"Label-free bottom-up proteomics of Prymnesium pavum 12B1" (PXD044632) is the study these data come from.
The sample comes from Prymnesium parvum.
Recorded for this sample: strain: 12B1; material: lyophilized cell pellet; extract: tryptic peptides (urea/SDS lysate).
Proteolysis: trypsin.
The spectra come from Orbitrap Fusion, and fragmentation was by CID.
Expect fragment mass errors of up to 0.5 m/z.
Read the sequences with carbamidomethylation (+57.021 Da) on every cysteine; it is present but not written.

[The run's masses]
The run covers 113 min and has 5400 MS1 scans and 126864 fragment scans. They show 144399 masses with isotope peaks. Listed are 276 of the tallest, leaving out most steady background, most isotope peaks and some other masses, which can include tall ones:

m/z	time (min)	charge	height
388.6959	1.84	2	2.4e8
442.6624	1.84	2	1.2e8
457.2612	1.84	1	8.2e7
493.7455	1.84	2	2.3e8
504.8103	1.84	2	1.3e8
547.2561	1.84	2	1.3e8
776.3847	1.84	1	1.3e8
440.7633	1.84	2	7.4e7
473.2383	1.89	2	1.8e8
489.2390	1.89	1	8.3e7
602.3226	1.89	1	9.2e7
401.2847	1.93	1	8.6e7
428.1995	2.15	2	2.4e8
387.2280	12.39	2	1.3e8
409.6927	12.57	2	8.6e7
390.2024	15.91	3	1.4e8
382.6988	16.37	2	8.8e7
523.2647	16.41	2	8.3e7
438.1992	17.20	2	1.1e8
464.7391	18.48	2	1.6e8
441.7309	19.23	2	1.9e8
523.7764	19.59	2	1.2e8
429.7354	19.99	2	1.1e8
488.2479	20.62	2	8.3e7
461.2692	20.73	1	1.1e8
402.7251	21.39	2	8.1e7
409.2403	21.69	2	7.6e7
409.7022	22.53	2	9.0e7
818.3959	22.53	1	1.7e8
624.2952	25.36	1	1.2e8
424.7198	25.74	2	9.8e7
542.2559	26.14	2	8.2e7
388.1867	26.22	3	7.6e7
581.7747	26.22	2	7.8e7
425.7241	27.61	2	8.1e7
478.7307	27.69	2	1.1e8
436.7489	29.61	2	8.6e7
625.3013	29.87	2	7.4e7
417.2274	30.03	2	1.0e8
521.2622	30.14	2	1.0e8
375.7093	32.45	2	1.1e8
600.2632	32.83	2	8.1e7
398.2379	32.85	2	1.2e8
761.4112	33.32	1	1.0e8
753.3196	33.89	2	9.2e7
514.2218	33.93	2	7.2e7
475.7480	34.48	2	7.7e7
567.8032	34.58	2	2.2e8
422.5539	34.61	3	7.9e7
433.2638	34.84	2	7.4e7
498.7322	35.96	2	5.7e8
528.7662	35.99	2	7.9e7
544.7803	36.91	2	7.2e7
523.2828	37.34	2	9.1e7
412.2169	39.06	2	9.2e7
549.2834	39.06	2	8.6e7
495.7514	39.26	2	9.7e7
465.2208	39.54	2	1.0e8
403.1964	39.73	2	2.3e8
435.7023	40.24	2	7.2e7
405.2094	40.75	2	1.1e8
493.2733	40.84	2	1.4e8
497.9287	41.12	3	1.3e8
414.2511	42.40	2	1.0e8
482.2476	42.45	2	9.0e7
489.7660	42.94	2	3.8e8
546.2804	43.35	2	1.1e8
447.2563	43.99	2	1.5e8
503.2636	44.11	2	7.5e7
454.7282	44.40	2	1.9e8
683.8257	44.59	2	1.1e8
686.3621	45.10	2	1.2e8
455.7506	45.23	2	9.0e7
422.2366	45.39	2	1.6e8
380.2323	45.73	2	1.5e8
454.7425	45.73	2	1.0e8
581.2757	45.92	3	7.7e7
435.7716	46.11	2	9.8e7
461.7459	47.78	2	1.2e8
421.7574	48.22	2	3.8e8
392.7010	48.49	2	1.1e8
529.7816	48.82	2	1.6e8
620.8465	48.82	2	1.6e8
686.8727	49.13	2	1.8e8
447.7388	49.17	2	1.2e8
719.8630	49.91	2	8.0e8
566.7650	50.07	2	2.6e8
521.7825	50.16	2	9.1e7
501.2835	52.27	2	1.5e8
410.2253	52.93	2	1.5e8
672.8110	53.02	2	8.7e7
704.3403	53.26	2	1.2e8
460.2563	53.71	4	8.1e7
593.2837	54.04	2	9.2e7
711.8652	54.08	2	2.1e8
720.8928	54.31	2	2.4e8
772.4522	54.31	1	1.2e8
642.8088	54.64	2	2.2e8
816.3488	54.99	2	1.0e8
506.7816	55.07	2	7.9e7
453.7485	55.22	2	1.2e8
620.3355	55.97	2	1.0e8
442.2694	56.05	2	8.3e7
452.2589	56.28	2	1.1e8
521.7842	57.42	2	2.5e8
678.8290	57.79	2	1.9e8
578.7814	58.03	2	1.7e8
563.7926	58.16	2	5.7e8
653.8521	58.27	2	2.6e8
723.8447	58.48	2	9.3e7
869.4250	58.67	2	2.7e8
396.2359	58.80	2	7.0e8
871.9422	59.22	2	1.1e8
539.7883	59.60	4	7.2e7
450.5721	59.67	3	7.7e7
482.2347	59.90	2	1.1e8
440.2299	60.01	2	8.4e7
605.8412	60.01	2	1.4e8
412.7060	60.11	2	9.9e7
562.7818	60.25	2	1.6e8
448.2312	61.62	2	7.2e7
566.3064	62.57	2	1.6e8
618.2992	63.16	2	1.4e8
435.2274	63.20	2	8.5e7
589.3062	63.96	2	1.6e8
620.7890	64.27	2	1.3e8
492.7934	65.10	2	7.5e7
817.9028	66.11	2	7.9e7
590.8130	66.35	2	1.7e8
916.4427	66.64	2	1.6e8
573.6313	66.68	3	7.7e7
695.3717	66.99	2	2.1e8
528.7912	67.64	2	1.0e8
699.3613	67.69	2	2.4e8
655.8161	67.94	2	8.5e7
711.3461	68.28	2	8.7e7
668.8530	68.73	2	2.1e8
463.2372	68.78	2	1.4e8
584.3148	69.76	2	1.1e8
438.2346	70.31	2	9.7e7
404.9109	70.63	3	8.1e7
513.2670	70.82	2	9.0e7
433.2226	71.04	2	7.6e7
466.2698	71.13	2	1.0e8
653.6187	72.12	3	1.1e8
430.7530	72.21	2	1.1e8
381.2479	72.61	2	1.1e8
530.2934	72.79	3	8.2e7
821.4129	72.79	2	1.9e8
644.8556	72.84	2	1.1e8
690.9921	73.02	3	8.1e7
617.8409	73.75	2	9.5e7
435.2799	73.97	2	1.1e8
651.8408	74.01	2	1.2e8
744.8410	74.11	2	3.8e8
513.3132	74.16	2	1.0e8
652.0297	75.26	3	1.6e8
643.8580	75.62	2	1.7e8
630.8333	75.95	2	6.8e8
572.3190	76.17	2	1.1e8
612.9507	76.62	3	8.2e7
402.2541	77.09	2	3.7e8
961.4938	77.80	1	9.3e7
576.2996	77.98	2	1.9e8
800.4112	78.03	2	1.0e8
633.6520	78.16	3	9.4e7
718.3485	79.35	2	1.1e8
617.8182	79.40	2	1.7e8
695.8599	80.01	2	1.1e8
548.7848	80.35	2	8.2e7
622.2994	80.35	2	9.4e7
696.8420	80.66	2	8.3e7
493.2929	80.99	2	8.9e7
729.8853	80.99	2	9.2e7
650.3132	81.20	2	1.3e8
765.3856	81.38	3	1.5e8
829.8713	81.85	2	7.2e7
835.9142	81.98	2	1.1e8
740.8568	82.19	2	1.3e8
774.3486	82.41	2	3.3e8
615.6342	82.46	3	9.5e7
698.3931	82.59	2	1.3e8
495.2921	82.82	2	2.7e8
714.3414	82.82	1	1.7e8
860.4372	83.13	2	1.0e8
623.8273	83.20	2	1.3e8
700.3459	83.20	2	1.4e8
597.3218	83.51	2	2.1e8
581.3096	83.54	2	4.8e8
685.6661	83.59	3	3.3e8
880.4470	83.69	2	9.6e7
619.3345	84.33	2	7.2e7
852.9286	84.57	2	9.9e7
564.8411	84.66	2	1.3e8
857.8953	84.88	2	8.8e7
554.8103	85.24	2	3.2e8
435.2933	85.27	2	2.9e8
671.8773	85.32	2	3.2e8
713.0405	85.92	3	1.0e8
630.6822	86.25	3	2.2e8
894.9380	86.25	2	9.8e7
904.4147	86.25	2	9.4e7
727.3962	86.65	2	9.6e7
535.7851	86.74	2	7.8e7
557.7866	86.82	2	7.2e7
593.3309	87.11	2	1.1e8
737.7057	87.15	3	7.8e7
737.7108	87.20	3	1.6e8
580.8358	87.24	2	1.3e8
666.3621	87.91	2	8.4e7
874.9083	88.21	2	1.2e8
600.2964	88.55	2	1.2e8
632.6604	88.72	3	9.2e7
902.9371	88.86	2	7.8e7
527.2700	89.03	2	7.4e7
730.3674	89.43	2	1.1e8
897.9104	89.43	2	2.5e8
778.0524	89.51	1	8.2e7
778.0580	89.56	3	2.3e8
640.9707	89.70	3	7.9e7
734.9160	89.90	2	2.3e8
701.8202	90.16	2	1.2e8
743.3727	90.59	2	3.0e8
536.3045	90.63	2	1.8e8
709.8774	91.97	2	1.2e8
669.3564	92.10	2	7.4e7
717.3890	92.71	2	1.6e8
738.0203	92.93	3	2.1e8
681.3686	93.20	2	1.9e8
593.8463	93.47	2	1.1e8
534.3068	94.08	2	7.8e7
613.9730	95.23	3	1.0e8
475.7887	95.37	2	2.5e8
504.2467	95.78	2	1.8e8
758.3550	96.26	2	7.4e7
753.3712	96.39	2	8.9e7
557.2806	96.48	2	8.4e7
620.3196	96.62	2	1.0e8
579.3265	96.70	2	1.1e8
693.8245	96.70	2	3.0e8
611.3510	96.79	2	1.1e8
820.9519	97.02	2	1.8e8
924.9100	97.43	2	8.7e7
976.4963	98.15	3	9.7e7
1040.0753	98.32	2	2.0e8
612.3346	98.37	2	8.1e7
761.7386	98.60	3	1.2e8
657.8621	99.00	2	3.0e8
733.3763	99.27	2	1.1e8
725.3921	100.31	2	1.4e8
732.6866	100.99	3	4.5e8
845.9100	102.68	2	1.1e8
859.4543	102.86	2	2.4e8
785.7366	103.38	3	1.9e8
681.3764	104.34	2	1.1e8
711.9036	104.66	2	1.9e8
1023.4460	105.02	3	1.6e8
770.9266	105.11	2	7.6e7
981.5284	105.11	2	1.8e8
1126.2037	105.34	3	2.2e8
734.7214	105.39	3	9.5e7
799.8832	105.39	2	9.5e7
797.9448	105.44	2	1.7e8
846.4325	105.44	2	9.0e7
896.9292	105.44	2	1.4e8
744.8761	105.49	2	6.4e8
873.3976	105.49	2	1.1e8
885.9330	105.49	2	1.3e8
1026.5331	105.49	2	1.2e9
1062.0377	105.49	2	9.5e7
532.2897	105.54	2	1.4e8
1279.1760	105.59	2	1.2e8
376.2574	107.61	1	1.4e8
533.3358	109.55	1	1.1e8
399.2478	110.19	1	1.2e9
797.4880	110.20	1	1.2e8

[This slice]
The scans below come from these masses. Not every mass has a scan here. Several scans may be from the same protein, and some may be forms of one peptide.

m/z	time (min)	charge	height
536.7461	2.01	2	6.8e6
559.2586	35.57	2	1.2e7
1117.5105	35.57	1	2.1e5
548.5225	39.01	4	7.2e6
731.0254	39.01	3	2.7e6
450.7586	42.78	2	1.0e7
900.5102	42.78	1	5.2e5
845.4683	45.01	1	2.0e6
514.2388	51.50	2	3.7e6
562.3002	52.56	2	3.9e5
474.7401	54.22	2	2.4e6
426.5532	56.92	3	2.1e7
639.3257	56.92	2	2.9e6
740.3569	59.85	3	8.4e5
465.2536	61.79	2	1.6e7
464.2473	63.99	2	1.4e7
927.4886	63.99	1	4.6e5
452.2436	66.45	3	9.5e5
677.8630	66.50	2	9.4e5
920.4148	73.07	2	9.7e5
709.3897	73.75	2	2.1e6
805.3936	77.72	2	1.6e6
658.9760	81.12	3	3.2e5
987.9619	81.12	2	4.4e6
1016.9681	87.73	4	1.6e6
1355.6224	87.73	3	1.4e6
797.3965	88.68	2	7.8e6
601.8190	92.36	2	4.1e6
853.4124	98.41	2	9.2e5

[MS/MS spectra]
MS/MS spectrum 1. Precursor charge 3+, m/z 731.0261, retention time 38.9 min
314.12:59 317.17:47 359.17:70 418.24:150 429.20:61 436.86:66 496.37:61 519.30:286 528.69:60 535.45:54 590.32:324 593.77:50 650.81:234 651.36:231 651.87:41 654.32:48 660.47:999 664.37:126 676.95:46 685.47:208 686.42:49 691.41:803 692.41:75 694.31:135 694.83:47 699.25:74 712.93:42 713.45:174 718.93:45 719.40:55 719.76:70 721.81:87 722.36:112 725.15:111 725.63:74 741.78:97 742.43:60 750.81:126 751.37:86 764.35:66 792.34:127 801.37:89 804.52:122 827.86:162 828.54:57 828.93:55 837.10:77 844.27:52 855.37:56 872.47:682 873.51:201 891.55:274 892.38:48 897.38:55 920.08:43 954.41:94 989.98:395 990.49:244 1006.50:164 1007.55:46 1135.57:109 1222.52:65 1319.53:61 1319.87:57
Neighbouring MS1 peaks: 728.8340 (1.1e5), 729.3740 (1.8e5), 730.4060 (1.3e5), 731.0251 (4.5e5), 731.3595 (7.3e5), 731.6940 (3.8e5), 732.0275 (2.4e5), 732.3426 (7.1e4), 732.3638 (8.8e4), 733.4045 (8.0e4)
Ranked matches:
* VIANHEAHPSEDSLTATTAAR (0.99)
Protein: Crinkler (CRN) family protein (AB1Y20_007406, A0AB34IUX1)
Assignments:
y13 2+	660.47
y7	691.41
b8	872.47
y19 2+	989.98
y6	590.32
y5	519.30
y9	891.55
b12 2+	650.81
b13-H2O 2+	685.47
y10	1006.50
b16-H2O 2+	827.86
y4	418.24
b13 2+	694.31
b15-H2O 2+	792.34
b14 2+	750.81
b6	664.37
y8	804.52
prec-H2O 3+	725.15
y11	1135.57
b14-H2O 2+	741.78
y18 2+	954.41
b15 2+	801.37
b16 2+	837.10
y7 iso1	692.41
b8 2+	436.86
y15 2+	764.35
y12	1222.52
y13	1319.53
b8-NH3	855.37
y17 2+	897.38
b5	535.45
y9 iso1	892.38
y3	317.17
y10 iso1	1007.55

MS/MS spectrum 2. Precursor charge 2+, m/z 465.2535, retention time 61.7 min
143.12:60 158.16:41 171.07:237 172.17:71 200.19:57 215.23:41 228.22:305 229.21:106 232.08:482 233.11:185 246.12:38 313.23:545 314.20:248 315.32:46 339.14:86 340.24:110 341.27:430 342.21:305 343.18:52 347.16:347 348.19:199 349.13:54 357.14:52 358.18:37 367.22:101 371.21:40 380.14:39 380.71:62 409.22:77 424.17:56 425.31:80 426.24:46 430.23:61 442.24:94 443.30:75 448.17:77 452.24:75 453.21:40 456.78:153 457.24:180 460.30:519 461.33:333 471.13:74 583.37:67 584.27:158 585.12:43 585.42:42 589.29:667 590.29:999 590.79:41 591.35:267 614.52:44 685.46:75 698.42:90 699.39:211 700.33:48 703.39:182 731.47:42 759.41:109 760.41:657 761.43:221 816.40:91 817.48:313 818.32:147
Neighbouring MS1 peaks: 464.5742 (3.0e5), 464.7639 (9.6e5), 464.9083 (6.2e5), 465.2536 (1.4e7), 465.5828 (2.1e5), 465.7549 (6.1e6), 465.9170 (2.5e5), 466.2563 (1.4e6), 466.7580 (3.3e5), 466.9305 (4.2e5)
Ranked matches:
* LGGLELDGR (0.60)
* GLGIELDGR (0.35)
The fragments do not clearly separate these candidates.
Protein: Crinkler (CRN) family protein (AB1Y20_007406, A0AB34IUX1), if the peptide is right
Assignments under the best match:
y5	589.29
y4	460.30
y2	232.08
b4	341.27
y3	347.16
b3	228.22
b2	171.07
y7	759.41
y4-H2O or a5	442.24
y8	816.40
b7	698.42
b5-H2O	452.24
b6	583.37
a2	143.12
a3	200.19
y1-NH3	158.16

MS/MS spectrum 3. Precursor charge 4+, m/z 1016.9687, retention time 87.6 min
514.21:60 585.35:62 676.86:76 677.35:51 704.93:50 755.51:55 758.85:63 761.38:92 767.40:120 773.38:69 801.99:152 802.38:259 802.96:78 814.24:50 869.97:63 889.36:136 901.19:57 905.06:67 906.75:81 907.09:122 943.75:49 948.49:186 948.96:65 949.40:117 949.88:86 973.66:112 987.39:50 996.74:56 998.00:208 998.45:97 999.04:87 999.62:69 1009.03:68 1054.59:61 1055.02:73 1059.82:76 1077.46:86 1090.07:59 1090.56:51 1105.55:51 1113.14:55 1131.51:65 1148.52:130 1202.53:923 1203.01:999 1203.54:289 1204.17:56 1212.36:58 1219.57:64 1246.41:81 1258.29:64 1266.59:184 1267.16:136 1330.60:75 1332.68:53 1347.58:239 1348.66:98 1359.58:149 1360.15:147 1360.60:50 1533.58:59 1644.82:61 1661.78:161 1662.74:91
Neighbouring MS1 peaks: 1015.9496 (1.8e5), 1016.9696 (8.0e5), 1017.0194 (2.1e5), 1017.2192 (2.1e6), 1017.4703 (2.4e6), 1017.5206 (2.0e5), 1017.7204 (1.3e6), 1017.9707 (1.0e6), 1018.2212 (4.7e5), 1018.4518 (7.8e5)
Ranked matches:
* SEITSNEQSTAAQWQPQALVSANGGTPTHDSGPQGGWNR (0.90)
Protein: Crinkler (CRN) family protein (AB1Y20_007406, A0AB34IUX1)
Assignments:
y24 2+	1203.01
y24 3+	802.38
b13	1347.58
y20 2+	998.00
y19 2+	948.49
y25 2+	1266.59
b15	1661.78
y26 2+	1359.58
b8	889.36
b11	1148.52
y26 3+	907.09
b14 2+	767.40
b13 iso1	1348.66
b7	761.38
b15 iso1	1662.74
b10	1077.46
b13-NH3	1330.60
y18 2+	905.06
b11-NH3	1131.51
b12	1219.57
y21 2+	1054.59
y4-H2O	514.21
b14	1533.58
y22 2+	1090.07
y14 2+	755.51
y13 2+	704.93

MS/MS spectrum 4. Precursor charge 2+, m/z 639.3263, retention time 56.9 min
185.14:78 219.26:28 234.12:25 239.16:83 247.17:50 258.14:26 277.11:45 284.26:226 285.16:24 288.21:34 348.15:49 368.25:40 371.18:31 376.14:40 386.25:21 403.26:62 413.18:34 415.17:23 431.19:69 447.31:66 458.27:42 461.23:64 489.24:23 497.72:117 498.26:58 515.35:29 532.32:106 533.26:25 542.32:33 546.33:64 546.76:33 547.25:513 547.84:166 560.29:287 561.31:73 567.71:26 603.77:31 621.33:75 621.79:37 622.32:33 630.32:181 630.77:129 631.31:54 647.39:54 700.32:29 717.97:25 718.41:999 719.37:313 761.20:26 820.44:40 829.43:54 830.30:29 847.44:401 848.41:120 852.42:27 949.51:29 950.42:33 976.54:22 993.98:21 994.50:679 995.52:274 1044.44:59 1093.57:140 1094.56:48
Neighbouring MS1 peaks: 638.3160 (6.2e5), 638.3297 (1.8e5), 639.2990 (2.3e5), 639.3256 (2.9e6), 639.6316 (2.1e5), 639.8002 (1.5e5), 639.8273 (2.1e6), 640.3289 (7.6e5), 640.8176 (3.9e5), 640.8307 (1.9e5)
Ranked matches:
* ALVFEPYSHSK (0.99)
Protein: Crinkler (CRN) family protein (AB1Y20_007406, A0AB34IUX1)
Assignments:
y6	718.41
y8	994.50
y9 2+	547.25
y7	847.44
y6 iso1	719.37
b5	560.29
y8 iso1	995.52
b3	284.26
prec-H2O 2+	630.32
y9	1093.57
y7 iso1	848.41
y8 2+	497.72
a5	532.32
b2	185.14
y5	621.33
b5 iso1	561.31
a4	403.26
y7-H2O	829.43
y9 iso1	1094.56
y4	458.27
b7	820.44
b4-H2O	413.18
b5-H2O	542.32
y3	371.18
y6-H2O	700.32
y2	234.12
y8-H2O	976.54

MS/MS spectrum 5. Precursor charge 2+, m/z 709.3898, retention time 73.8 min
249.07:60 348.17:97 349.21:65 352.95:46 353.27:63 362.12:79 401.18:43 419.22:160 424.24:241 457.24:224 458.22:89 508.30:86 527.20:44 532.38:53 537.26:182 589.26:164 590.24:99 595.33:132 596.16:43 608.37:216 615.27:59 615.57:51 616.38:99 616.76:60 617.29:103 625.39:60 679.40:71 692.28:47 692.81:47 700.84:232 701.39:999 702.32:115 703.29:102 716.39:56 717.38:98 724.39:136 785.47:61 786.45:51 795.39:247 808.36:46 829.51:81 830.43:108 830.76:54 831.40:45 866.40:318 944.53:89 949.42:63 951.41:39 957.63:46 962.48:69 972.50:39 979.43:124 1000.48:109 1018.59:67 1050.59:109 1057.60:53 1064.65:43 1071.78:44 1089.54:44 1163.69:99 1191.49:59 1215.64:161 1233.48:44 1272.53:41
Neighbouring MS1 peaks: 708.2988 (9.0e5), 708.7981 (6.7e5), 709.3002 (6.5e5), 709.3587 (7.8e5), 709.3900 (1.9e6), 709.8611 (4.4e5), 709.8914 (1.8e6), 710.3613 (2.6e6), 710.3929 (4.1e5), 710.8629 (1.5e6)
Ranked matches:
* [Gln->pyro-Glu]-QHVLQLTGTPGVGK (0.99)
Protein: Crinkler (CRN) family protein (AB1Y20_007406, A0AB34IUX1)
Assignments:
y5	457.24
b5	589.26
b3	348.17
b9-NH3	944.53
y5 iso1	458.22
y9	829.51
b7-H2O	785.47
b2	249.07
y7	615.27
y8	716.39
y10	957.63

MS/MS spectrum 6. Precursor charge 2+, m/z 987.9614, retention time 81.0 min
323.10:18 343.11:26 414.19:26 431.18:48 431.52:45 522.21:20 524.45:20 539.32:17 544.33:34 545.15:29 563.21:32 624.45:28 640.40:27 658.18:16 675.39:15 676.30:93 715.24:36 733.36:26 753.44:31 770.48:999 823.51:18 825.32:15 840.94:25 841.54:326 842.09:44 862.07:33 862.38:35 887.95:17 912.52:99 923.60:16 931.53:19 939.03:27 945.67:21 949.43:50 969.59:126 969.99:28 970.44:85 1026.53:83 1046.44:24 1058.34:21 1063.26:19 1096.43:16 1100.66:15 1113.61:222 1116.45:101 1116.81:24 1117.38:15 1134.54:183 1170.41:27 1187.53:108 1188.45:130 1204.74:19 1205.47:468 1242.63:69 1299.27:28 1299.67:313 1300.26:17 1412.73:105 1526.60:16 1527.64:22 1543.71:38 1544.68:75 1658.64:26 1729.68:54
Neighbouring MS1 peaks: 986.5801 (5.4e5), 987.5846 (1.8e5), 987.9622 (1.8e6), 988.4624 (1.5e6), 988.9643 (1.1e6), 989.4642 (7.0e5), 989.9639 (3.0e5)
Ranked matches:
* EACAMLGESNAAPELNAVK (0.99)
Protein: Crinkler (CRN) family protein (AB1Y20_007406, A0AB34IUX1)
Assignments:
y7	770.48
b12	1205.47
y8	841.54
y13	1299.67
y11	1113.61
b11	1134.54
b12-NH3	1188.45
b12-H2O	1187.53
y14	1412.73
b11-H2O	1116.45
y9	912.52
b6	676.30
y10	1026.53
b15	1544.68
y12	1242.63
b17	1729.68
b9	949.43
y4	431.18
y15	1543.71
b7-H2O	715.24
b8	862.38
y5	544.33
b5	563.21
y7-NH3	753.44
b7	733.36
b16	1658.64
b3-H2O	343.11
b4-H2O	414.19
b10-NH3	1046.44
b15-NH3	1527.64
y8-H2O	823.51

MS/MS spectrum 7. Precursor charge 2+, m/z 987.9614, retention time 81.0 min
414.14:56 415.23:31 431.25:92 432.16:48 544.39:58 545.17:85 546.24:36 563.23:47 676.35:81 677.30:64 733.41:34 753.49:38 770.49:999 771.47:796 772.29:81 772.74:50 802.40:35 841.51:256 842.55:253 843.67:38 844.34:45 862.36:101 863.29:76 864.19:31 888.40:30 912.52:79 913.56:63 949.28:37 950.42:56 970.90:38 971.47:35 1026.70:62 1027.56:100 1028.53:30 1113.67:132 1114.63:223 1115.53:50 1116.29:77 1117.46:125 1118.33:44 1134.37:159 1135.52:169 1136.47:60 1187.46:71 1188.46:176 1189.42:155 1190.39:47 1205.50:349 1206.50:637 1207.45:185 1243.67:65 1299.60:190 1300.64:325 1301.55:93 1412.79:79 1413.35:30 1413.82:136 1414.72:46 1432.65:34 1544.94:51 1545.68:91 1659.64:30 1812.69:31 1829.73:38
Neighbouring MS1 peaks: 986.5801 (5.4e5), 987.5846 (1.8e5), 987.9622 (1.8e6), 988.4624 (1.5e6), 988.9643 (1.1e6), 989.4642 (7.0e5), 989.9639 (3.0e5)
Same precursor as scan 6 and at about the same time. Recurring here: scan 6's y5, y7, y8, y9, y10, y11, y13 and y14.
Ranked matches:
* EACAMLGESNAAPELNAVK (0.99)
Protein: Crinkler (CRN) family protein (AB1Y20_007406, A0AB34IUX1)
Assignments:
y7	770.49
b12	1205.50
y8	841.51
y13	1299.60
b12-NH3	1188.46
b11	1134.37
b12-NH3 iso1	1189.42
y11	1113.67
b11-NH3	1117.46
b8	862.36
y4	431.25
b5-H2O	545.17
b6	676.35
y14	1412.79
y9	912.52
b12-H2O	1187.46
y10	1026.70
y5	544.39
b4-H2O	414.14
b4	432.16
b5	563.23
b8-H2O	844.34
b11-NH3 iso1	1118.33
y7-NH3	753.49
b9	949.28
b5-H2O iso1	546.24
b7	733.41

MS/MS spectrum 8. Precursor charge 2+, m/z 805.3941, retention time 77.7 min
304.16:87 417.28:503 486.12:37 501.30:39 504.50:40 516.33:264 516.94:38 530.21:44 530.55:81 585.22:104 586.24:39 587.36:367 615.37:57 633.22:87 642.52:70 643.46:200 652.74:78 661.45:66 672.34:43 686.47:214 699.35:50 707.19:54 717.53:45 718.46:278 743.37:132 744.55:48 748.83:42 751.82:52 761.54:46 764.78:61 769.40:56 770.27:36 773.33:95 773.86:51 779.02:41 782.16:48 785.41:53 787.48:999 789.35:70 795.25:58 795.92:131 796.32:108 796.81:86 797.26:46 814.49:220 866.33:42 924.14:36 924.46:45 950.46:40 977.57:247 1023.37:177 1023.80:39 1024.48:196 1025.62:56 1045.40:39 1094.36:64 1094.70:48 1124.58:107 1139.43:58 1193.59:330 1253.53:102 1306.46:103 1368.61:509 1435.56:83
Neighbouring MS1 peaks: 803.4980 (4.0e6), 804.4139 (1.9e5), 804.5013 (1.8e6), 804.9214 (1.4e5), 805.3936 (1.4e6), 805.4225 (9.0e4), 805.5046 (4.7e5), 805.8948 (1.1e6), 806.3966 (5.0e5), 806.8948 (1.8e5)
Ranked matches:
* LQDEM[Oxidation]YQVAVLER (0.99)
Protein: Crinkler (CRN) family protein (AB1Y20_007406, A0AB34IUX1)
Assignments:
y11	1368.61
y3	417.28
y5	587.36
b10	1193.59
y4	516.33
y8	977.57
y7	814.49
y6	686.47
b8	1023.37
b6	796.32
y9	1124.58
y10	1253.53
y2	304.16
b5	633.22
b12	1435.56
b9	1094.36
b5-H2O	615.37
b7	924.46
y12 2+	748.83
b4	486.12

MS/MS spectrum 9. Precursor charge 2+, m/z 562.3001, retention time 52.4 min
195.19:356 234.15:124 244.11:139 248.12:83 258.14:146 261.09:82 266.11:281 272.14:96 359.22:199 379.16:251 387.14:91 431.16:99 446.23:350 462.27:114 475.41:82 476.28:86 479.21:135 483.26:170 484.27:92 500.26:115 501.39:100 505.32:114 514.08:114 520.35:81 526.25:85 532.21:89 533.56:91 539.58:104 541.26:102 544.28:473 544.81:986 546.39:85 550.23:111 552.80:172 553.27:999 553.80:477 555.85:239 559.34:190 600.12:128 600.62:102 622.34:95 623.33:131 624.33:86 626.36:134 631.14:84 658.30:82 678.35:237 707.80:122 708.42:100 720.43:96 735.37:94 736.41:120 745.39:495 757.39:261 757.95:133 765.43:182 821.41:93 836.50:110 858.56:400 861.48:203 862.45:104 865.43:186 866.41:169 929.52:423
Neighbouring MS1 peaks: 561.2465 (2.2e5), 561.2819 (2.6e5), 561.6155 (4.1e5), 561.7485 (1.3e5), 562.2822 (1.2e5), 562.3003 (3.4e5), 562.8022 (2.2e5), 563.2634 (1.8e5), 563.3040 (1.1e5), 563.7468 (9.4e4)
Ranked matches:
* GHALWISSPR (0.99)
Protein: Crinkler (CRN) family protein (AB1Y20_007406, A0AB34IUX1)
Assignments:
prec-H2O 2+	553.27
y6	745.39
y8	929.52
y7	858.56
b2	195.19
y4	446.23
b3	266.11
b4	379.16
b6	678.35
y3	359.22
y5	559.34
b7	765.43
y2	272.14
b3-H2O	248.12

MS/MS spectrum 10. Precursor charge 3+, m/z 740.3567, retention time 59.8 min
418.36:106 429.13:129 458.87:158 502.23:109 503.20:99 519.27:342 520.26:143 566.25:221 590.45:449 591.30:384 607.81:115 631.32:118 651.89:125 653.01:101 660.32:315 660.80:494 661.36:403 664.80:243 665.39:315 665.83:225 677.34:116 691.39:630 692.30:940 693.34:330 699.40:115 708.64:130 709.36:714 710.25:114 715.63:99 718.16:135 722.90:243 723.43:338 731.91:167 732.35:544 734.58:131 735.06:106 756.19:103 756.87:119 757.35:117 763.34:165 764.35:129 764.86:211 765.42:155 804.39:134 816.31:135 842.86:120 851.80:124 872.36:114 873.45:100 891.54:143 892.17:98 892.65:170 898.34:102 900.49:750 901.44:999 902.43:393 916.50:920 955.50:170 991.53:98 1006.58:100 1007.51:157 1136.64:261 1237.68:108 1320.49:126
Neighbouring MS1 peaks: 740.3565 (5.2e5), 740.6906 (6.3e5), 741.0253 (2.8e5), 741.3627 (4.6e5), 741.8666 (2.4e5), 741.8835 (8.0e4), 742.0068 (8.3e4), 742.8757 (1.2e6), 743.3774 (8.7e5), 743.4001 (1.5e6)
Relative to scan 1, the neutral mass is about 27.99 Da heavier. The peaks in common include scan 1's y4, y5, y6, y7, y8, y9, y10 and y13 2+. Moved by the same mass, divided by the ion's charge: scan 1's b6 to 692.30, b8 to 900.49, b12 2+ to 664.80, b13 2+ to 708.64.
Ranked matches:
* [Formyl]-VIANHEAHPSEDSLTATTAAR (0.80)
Protein: Crinkler (CRN) family protein (AB1Y20_007406, A0AB34IUX1), if the peptide is right
Assignments:
b17 2+	901.44
b6	692.30
b8	900.49
y7	691.39
y13 2+	660.80
y6	590.45
y5	519.27
b6 iso1	693.34
b12 2+	664.80
b14 2+ or y15 2+	764.86
b17-H2O 2+	892.65
b7	763.34
y9	891.54
y5 iso1	520.26
y8	804.39
prec-H2O 3+	734.58
b13 2+	708.64
b13-H2O 2+	699.40
y4	418.36
y10	1006.58

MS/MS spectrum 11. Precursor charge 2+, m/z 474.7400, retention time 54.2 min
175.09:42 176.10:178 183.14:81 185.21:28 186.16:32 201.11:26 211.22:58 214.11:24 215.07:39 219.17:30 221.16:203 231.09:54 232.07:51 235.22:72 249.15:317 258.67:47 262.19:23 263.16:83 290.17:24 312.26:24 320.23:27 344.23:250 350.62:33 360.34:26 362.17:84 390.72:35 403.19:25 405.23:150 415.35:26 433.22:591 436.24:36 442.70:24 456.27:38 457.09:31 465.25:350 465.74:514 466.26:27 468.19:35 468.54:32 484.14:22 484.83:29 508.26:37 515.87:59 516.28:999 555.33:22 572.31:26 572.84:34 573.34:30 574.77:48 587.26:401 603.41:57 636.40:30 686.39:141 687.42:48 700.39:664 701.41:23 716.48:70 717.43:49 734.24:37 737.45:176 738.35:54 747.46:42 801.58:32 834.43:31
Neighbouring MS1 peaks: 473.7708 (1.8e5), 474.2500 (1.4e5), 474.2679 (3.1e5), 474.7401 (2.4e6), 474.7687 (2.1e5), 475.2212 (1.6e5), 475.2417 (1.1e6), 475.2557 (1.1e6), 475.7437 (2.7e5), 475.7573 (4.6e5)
Ranked matches:
* FTLAPEDR (0.90)
Protein: YncI copper-binding domain-containing protein (AB1Y20_005146, A0AB34J3F4)
Assignments:
y4	516.28
y6	700.39
b4	433.22
prec-H2O 2+	465.74
y5	587.26
b2	249.15
b3-H2O	344.23
a2	221.16
a4	405.23
b3	362.17
b2-H2O	231.09
y1	175.09
y2	290.17
y6 iso1	701.41

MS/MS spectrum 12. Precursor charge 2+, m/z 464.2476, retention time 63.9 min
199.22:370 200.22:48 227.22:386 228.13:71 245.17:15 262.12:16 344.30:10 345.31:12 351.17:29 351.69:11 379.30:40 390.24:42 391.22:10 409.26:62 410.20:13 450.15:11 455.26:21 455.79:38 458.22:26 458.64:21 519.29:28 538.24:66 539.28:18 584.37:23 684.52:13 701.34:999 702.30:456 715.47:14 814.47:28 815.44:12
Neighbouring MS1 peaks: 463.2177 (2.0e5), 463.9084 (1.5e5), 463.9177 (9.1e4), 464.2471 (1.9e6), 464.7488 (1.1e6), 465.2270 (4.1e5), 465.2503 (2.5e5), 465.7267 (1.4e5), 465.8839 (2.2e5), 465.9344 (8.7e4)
Ranked matches:
* IIYEFSR (0.99)
Protein: Crinkler (CRN) family protein (AB1Y20_007406, A0AB34IUX1)
Assignments:
y5	701.34
y5 iso1	702.30
b2	227.22
a2	199.22
y4	538.24
y3	409.26
b3	390.24
y5 2+	351.17
b4	519.29
y6	814.47
prec-H2O 2+	455.26
y4 iso1	539.28
y2	262.12
y3 iso1	410.20
y6 iso1	815.44

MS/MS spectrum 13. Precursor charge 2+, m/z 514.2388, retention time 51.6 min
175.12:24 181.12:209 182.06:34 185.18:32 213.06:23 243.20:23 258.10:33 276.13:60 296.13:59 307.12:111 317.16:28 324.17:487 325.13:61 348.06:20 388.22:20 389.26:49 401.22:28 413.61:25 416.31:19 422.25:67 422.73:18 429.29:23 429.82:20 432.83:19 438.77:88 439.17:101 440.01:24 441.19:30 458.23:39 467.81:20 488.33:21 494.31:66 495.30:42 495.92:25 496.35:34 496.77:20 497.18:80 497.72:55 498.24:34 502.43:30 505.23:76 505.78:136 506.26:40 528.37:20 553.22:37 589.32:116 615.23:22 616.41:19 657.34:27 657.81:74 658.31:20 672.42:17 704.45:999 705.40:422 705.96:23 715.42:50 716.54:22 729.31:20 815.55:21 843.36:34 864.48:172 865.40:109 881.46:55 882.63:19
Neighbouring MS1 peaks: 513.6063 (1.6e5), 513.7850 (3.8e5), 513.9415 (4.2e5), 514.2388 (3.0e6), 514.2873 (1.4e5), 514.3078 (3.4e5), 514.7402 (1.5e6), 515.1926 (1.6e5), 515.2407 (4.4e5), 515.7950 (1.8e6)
Ranked matches:
* YCDSLLEK (0.99)
Protein: Crinkler (CRN) family protein (AB1Y20_007406, A0AB34IUX1)
Assignments:
y6	704.45
b2	324.17
y6 iso1	705.40
y7	864.48
y5	589.32
b2-NH3	307.12
y7 iso1	865.40
b3	439.17
y2	276.13
a2	296.13
b7	881.46
y3	389.26
y4	502.43
b3 iso1	440.01
b7 iso1	882.63

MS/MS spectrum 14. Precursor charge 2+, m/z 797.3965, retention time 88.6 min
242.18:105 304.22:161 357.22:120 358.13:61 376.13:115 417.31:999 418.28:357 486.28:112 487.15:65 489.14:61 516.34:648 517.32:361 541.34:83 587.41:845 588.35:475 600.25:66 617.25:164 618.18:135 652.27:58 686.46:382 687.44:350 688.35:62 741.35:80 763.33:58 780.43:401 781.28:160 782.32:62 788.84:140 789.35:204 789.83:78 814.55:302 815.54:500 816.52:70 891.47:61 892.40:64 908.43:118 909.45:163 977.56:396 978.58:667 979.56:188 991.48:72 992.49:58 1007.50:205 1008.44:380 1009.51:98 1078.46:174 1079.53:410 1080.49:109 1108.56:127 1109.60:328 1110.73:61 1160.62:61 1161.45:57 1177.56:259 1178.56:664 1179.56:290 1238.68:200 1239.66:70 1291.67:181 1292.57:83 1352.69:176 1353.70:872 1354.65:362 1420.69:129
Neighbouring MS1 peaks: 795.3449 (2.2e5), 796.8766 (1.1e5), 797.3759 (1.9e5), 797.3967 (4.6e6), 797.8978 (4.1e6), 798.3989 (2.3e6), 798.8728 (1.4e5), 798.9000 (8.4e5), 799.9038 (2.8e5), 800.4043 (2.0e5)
Relative to scan 8, the neutral mass is about 16.00 Da lighter. The peaks in common include that scan's b4, y2, y3, y4, y5, y6, y7 and y8. Moved by the same mass: scan 8's b5 to 617.25, b6 to 780.43, b7 to 908.43, b8 to 1007.50, b9 to 1078.46.
Ranked matches:
* LQDEMYQVAVLER (0.99)
Protein: Crinkler (CRN) family protein (AB1Y20_007406, A0AB34IUX1)
Assignments:
y3	417.31
y5	587.41
y4	516.34
b6	780.43
y8	977.56
y6	686.46
y3 iso1	418.28
y7	814.55
b10	1177.56
b8	1007.50
y11	1352.69
b9	1078.46
b5	617.25
y2	304.22
b6 iso1	781.28
y9	1108.56
b3	357.22
b7	908.43
b4	486.28
b2	242.18
b5-NH3	600.25
b10-NH3	1160.62
b7-NH3	891.47
b6-NH3	763.33
b10-NH3 iso1	1161.45

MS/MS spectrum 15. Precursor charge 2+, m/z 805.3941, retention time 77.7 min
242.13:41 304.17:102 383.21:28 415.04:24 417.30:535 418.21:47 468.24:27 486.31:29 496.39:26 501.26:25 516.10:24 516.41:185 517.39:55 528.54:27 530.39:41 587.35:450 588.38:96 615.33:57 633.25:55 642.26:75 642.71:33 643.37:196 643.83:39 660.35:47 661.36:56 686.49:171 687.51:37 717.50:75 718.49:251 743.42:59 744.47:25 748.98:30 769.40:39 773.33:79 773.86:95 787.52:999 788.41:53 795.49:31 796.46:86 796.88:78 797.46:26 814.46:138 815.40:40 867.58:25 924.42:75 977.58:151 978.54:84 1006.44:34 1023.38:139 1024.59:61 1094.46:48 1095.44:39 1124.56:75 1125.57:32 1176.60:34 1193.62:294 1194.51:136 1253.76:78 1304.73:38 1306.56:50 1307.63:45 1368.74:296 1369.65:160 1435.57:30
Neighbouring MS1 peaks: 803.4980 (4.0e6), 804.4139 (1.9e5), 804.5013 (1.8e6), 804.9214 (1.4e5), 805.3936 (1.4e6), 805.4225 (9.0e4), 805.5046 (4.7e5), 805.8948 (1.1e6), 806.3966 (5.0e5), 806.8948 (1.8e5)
The same precursor as scan 8 and at about the same time. Shared peaks include scan 8's y5, y6, y7, y8, y9, y10, y11 and y12 2+.
Ranked matches:
* LQDEM[Oxidation]YQVAVLER (0.99)
Protein: Crinkler (CRN) family protein (AB1Y20_007406, A0AB34IUX1)
Assignments:
y3	417.30
y5	587.35
y11	1368.74
b10	1193.62
y4	516.41
y6	686.49
y11 iso1	1369.65
y8	977.58
b8	1023.38
y7	814.46
b10 iso1	1194.51
y2	304.17
y5 iso1	588.38
y8 iso1	978.54
y10	1253.76
b7	924.42
y9	1124.56
b5-H2O	615.33
b5	633.25
y4 iso1	517.39
b11	1306.56
b9	1094.46
y3 iso1	418.21
b11 iso1	1307.63
b2	242.13
y7 iso1	815.40
b9 iso1	1095.44
y6 iso1	687.51
b10-NH3	1176.60
b8-NH3	1006.44
y9 iso1	1125.57
b12	1435.57
y12 2+	748.98
b4	486.31
b4-H2O	468.24

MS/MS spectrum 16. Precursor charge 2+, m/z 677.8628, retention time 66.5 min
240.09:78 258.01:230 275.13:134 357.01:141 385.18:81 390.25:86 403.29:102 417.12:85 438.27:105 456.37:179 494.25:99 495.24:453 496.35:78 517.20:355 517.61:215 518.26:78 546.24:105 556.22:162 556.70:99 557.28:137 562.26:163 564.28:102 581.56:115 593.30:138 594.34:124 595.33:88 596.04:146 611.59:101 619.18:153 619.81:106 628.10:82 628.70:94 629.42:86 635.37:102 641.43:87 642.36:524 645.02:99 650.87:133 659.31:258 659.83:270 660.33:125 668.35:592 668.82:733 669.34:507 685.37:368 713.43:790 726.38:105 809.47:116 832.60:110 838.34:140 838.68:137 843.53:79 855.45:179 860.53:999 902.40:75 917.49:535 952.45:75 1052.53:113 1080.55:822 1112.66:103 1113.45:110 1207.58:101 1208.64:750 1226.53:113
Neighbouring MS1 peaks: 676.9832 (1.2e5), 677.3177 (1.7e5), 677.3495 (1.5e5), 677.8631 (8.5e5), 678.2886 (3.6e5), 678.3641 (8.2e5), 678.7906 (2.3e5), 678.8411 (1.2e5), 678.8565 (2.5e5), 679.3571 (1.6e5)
Ranked matches:
* RVFNPVFGYQK (0.99)
Protein: Crinkler (CRN) family protein (AB1Y20_007406, A0AB34IUX1)
Assignments:
b7	860.53
b9	1080.55
b6	713.43
b10	1208.64
prec-H2O 2+	668.82
b8	917.49
y5	642.36
y4	495.24
b4	517.20
y7	838.34
y2	275.13
a9	1052.53
y3	438.27
b3	403.29
b3-H2O	385.18
b7-NH3	843.53
y4 iso1	496.35
y8	952.45

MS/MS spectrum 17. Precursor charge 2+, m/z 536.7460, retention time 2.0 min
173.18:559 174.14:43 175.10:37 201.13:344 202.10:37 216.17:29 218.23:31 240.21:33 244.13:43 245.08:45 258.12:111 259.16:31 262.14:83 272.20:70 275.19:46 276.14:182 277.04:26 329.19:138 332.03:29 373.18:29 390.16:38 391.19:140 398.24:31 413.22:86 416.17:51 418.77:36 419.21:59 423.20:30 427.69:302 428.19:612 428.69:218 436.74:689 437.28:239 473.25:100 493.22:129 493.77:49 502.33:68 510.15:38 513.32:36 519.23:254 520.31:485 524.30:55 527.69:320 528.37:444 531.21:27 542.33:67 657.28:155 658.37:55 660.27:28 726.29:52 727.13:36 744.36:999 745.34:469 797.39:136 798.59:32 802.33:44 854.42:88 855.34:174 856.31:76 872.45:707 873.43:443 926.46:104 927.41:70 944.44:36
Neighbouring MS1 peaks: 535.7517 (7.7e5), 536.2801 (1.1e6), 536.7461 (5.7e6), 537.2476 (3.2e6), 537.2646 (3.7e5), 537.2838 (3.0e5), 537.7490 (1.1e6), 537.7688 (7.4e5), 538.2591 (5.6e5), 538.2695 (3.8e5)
Ranked matches:
* SLQSDEHEK (0.99)
Protein: Crinkler (CRN) family protein (AB1Y20_007406, A0AB34IUX1)
Assignments:
y6	744.36
y7	872.45
y7 2+	436.74
a2	173.18
y6 iso1	745.34
y7 iso1	873.43
b2	201.13
prec-H2O 2+	527.69
y2	276.14
y7-NH3	855.34
y5	657.28
b3	329.19
b7	797.39
y8 2+	493.22
y2-H2O	258.12
b8	926.46
y7-H2O	854.42
y3	413.22
y7-NH3 iso1	856.31
b8 iso1	927.41
y4	542.33
y5 iso1	658.37
y4-H2O	524.30
y6-H2O	726.29
b4	416.17
b5-H2O	513.32
b4-H2O	398.24
b6	660.27
b5	531.21

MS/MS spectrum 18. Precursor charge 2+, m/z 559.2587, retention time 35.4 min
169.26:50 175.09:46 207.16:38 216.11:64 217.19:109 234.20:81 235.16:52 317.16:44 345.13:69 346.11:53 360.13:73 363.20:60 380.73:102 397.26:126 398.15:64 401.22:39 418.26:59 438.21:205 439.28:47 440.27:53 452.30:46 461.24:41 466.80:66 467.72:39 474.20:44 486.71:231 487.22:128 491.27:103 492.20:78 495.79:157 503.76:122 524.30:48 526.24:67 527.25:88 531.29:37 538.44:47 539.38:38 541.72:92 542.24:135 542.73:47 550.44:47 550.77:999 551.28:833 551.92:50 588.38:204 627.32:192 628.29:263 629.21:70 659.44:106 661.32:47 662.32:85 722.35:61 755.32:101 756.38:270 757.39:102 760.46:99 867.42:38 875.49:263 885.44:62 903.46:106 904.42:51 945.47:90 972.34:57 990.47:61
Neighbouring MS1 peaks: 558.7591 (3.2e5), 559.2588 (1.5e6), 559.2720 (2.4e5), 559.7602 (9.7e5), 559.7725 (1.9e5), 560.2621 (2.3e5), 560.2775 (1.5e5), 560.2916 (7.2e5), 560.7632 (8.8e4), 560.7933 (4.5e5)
Ranked matches:
* AGSFQTEYSK (0.99)
Protein: Crinkler (CRN) family protein (AB1Y20_007406, A0AB34IUX1)
Assignments:
y5	627.32
y3	397.26
y2-NH3	217.19
b5	491.27
y6	755.32
y2	234.20
b4-H2O	345.13
y4	526.24
y7-NH3	885.44
b4	363.20
b5-NH3	474.20
b8-NH3	867.42

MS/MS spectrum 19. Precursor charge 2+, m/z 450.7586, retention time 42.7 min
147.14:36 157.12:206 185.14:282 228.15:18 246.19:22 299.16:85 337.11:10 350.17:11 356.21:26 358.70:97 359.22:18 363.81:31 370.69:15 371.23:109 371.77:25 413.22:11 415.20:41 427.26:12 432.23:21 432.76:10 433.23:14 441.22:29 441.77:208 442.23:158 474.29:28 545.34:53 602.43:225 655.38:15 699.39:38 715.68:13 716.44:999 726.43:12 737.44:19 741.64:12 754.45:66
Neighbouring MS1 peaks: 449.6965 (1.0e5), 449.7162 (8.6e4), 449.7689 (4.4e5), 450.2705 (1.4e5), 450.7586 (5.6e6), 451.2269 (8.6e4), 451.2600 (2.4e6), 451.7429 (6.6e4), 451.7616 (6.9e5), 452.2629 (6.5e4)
Ranked matches:
* ALNGADIVK (0.99)
Protein: Crinkler (CRN) family protein (AB1Y20_007406, A0AB34IUX1)
Assignments:
y7	716.44
b2	185.14
y6	602.43
prec-H2O 2+	441.77
a2	157.12
y7 2+	358.70
b3	299.16
b8	754.45
y5	545.34
y8 2+	415.20
y7-NH3	699.39
y1	147.14
y4	474.29
b4	356.21
y2	246.19
b7	655.38
b5	427.26

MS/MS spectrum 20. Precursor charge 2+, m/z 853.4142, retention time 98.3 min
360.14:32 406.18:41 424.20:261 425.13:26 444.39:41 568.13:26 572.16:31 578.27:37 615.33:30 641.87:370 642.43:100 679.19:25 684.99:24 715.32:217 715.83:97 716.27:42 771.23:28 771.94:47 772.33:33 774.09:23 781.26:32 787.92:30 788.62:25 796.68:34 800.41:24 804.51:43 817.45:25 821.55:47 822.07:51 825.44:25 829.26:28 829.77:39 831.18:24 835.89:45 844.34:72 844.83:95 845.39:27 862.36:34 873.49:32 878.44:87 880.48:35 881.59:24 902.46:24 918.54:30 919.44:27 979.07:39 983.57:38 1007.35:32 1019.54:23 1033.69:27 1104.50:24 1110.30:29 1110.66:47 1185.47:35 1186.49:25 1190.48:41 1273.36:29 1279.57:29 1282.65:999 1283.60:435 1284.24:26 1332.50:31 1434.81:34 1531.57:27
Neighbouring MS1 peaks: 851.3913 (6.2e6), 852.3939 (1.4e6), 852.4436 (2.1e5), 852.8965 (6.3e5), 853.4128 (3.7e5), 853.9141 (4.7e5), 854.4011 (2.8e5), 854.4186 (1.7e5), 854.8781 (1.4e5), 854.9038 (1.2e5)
Ranked matches:
* LYM[Oxidation]PPWNEEELIR (0.98)
Protein: Crinkler (CRN) family protein (AB1Y20_007406, A0AB34IUX1)
Assignments:
y10	1282.65
y10 iso1	1283.60
y10 2+	641.87
b3	424.20
y11 2+	715.32
b6	804.51
b3-H2O	406.18
y9	1185.47
b7	918.54
b3 iso1	425.13
y9 iso1	1186.49
y7	902.46

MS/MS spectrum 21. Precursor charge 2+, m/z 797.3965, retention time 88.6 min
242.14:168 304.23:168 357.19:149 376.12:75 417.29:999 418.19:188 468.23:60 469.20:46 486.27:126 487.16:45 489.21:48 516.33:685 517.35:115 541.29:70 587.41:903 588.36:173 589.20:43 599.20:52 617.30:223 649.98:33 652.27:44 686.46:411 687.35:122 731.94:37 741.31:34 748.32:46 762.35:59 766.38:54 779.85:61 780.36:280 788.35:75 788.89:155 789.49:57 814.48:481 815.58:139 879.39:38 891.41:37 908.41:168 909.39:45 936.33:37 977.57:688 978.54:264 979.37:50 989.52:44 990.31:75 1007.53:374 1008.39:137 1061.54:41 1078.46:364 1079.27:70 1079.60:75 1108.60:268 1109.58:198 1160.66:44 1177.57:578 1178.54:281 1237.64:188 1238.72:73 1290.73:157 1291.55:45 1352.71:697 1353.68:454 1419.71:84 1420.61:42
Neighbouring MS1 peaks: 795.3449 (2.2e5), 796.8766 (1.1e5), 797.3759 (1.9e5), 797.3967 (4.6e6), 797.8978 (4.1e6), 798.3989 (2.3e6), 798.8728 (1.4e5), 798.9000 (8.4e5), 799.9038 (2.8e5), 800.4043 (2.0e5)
The same precursor as scan 14 and at about the same time. Recurring here: that scan's y3, y4, y5, y6, y7, y8, y9 and y11.
Ranked matches:
* LQDEMYQVAVLER (0.99)
Protein: Crinkler (CRN) family protein (AB1Y20_007406, A0AB34IUX1)
Assignments:
y3	417.29
y5	587.41
y11	1352.71
y8	977.57
y4	516.33
b10	1177.57
y7	814.48
y11 iso1	1353.68
y6	686.46
b8	1007.53
b9	1078.46
b10 iso1	1178.54
b6	780.36
y9	1108.60
y8 iso1	978.54
b5	617.30
y9 iso1	1109.58
y10	1237.64
y3 iso1	418.19
y5 iso1	588.36
b7	908.41
b2	242.14
y2	304.23
b11	1290.73
b3	357.19
y7 iso1	815.58
b8 iso1	1008.39
b4	486.27
y6 iso1	687.35
y4 iso1	517.35
b12	1419.71
prec-H2O 2+	788.35
y10 iso1	1238.72
b9 iso1	1079.27
b4-H2O	468.23
b6-H2O	762.35
b5-H2O	599.20
y8 2+	489.21
b11 iso1	1291.55
b4 iso1	487.16
b7 iso1	909.39
b8-H2O	989.52
b10-NH3	1160.66
b12 iso1	1420.61
b9-NH3	1061.54
y12-H2O 2+	731.94
b7-NH3	891.41

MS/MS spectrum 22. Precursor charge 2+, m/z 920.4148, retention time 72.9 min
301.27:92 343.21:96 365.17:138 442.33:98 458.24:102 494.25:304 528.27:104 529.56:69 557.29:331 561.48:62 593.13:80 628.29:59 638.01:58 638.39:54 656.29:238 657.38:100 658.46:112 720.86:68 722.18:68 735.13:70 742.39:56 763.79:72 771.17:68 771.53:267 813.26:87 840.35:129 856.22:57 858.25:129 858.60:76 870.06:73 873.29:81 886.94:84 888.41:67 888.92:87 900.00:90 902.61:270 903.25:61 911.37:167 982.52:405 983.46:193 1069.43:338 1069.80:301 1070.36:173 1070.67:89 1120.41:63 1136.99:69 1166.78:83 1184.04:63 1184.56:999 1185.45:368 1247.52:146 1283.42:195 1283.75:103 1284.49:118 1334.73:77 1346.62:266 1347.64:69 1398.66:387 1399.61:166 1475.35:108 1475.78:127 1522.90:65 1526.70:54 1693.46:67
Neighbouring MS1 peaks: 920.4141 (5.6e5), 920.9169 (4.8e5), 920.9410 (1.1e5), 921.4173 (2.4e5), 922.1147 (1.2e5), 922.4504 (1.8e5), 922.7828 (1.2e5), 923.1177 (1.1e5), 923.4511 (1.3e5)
Ranked matches:
* VDVQDVDSPYEVEAM[Oxidation]K (0.99)
Protein: Crinkler (CRN) family protein (AB1Y20_007406, A0AB34IUX1)
Assignments:
y10	1184.56
y8	982.52
y12	1398.66
y10 iso1	1185.45
y9	1069.43
b5	557.29
y4	494.25
b7	771.53
b12	1346.62
b6	656.29
y8 iso1	983.46
prec-H2O 2+	911.37
y12 iso1	1399.61
b11	1247.52
y3	365.17
b8-H2O	840.35
b13	1475.78
y11	1283.75
b6 iso1	657.38
b4	442.33
y14 2+	813.26
y13 2+	763.79
b12 iso1	1347.64
a6	628.29
b6-H2O	638.39
y13	1526.70

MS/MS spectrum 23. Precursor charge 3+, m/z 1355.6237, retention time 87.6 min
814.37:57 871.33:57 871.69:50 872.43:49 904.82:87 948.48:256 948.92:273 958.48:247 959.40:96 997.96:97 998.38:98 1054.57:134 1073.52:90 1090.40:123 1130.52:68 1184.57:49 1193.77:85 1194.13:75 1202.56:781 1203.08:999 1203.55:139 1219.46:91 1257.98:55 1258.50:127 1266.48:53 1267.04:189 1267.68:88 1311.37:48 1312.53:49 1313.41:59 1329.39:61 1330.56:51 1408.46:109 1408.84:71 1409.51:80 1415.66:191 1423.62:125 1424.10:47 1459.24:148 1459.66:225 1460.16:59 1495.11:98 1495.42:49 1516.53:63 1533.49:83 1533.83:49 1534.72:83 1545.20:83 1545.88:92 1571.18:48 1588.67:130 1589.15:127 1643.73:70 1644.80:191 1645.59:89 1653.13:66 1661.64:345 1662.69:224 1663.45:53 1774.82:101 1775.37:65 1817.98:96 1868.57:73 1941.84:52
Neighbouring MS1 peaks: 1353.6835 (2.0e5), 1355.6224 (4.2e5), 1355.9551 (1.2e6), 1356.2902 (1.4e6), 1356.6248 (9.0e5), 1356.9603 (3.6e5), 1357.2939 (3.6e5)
The same neutral mass as scan 3, in a different charge state and at about the same time. Shared peaks include scan 3's b15, y18 2+, y19 2+, y20 2+, y21 2+, y22 2+, y24 2+ and y25 2+.
Ranked matches:
* SEITSNEQSTAAQWQPQALVSANGGTPTHDSGPQGGWNR (0.99)
Protein: Crinkler (CRN) family protein (AB1Y20_007406, A0AB34IUX1)
Assignments:
y24 2+	1202.56
b15	1661.64
y19 2+	948.92
y9	958.48
y28 2+	1459.66
b15 iso1	1662.69
y25 2+	1267.04
y21 2+	1054.57
y31 2+ or b31-H2O 2+	1588.67
y27 2+	1423.62
y22 2+	1090.40
y13	1408.46
y34 2+	1774.82
y20 2+	998.38
y29 2+	1495.11
y9 iso1	959.40
y35 2+	1817.98
b12	1219.46
y10	1073.52
y18 2+	904.82
b14	1533.49
y30 2+ or b30-H2O 2+	1545.20
b11-H2O	1130.52
b14-NH3	1516.53
y7	814.37
y12 iso1	1312.53
y12	1311.37

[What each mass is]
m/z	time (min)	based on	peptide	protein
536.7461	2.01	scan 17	SLQSDEHEK	Crinkler (CRN) family protein (A0AB34IUX1)
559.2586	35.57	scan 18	AGSFQTEYSK	Crinkler (CRN) family protein (A0AB34IUX1)
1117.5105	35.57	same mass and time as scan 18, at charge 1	AGSFQTEYSK	Crinkler (CRN) family protein (A0AB34IUX1)
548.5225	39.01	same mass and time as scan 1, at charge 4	VIANHEAHPSEDSLTATTAAR	Crinkler (CRN) family protein (A0AB34IUX1)
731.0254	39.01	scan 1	VIANHEAHPSEDSLTATTAAR	Crinkler (CRN) family protein (A0AB34IUX1)
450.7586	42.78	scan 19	ALNGADIVK	Crinkler (CRN) family protein (A0AB34IUX1)
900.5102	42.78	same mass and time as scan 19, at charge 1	ALNGADIVK	Crinkler (CRN) family protein (A0AB34IUX1)
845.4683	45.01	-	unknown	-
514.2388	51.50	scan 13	YCDSLLEK	Crinkler (CRN) family protein (A0AB34IUX1)
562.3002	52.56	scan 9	GHALWISSPR	Crinkler (CRN) family protein (A0AB34IUX1)
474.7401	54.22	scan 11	FTLAPEDR	YncI copper-binding domain-containing protein (A0AB34J3F4)
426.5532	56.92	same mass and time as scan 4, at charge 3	ALVFEPYSHSK	Crinkler (CRN) family protein (A0AB34IUX1)
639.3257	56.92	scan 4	ALVFEPYSHSK	Crinkler (CRN) family protein (A0AB34IUX1)
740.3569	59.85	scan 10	[Formyl]-VIANHEAHPSEDSLTATTAAR (uncertain)	Crinkler (CRN) family protein (A0AB34IUX1), if the peptide is right
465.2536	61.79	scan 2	LGGLELDGR (uncertain)	Crinkler (CRN) family protein (A0AB34IUX1), if the peptide is right
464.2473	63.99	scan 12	IIYEFSR	Crinkler (CRN) family protein (A0AB34IUX1)
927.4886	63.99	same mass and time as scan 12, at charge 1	IIYEFSR	Crinkler (CRN) family protein (A0AB34IUX1)
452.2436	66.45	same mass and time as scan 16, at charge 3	RVFNPVFGYQK	Crinkler (CRN) family protein (A0AB34IUX1)
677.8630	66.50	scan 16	RVFNPVFGYQK	Crinkler (CRN) family protein (A0AB34IUX1)
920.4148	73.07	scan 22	VDVQDVDSPYEVEAM[Oxidation]K	Crinkler (CRN) family protein (A0AB34IUX1)
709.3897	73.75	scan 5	[Gln->pyro-Glu]-QHVLQLTGTPGVGK	Crinkler (CRN) family protein (A0AB34IUX1)
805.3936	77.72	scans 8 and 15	LQDEM[Oxidation]YQVAVLER	Crinkler (CRN) family protein (A0AB34IUX1)
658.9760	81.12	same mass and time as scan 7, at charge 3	EACAMLGESNAAPELNAVK	Crinkler (CRN) family protein (A0AB34IUX1)
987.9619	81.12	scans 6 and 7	EACAMLGESNAAPELNAVK	Crinkler (CRN) family protein (A0AB34IUX1)
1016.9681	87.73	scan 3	SEITSNEQSTAAQWQPQALVSANGGTPTHDSGPQGGWNR	Crinkler (CRN) family protein (A0AB34IUX1)
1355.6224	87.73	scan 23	SEITSNEQSTAAQWQPQALVSANGGTPTHDSGPQGGWNR	Crinkler (CRN) family protein (A0AB34IUX1)
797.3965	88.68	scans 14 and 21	LQDEMYQVAVLER	Crinkler (CRN) family protein (A0AB34IUX1)
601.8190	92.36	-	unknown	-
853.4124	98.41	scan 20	LYM[Oxidation]PPWNEEELIR	Crinkler (CRN) family protein (A0AB34IUX1)

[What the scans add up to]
- Scans 1, 3, 4, 5, 6, 7, 8, 9, 12, 13, 14, 15, 16, 17, 18, 19, 20, 21, 22 and 23: 15 peptides of Crinkler (CRN) family protein (AB1Y20_007406, A0AB34IUX1). These scans cover residues 194-207, 225-233, 245-251, 301-320, 330-342, 357-396, 399-411, 422-432, 439-447, 504-511, 518-528, 558-573 and 640-678 of its 686 residues. Scans 2 and 10 may belong here too.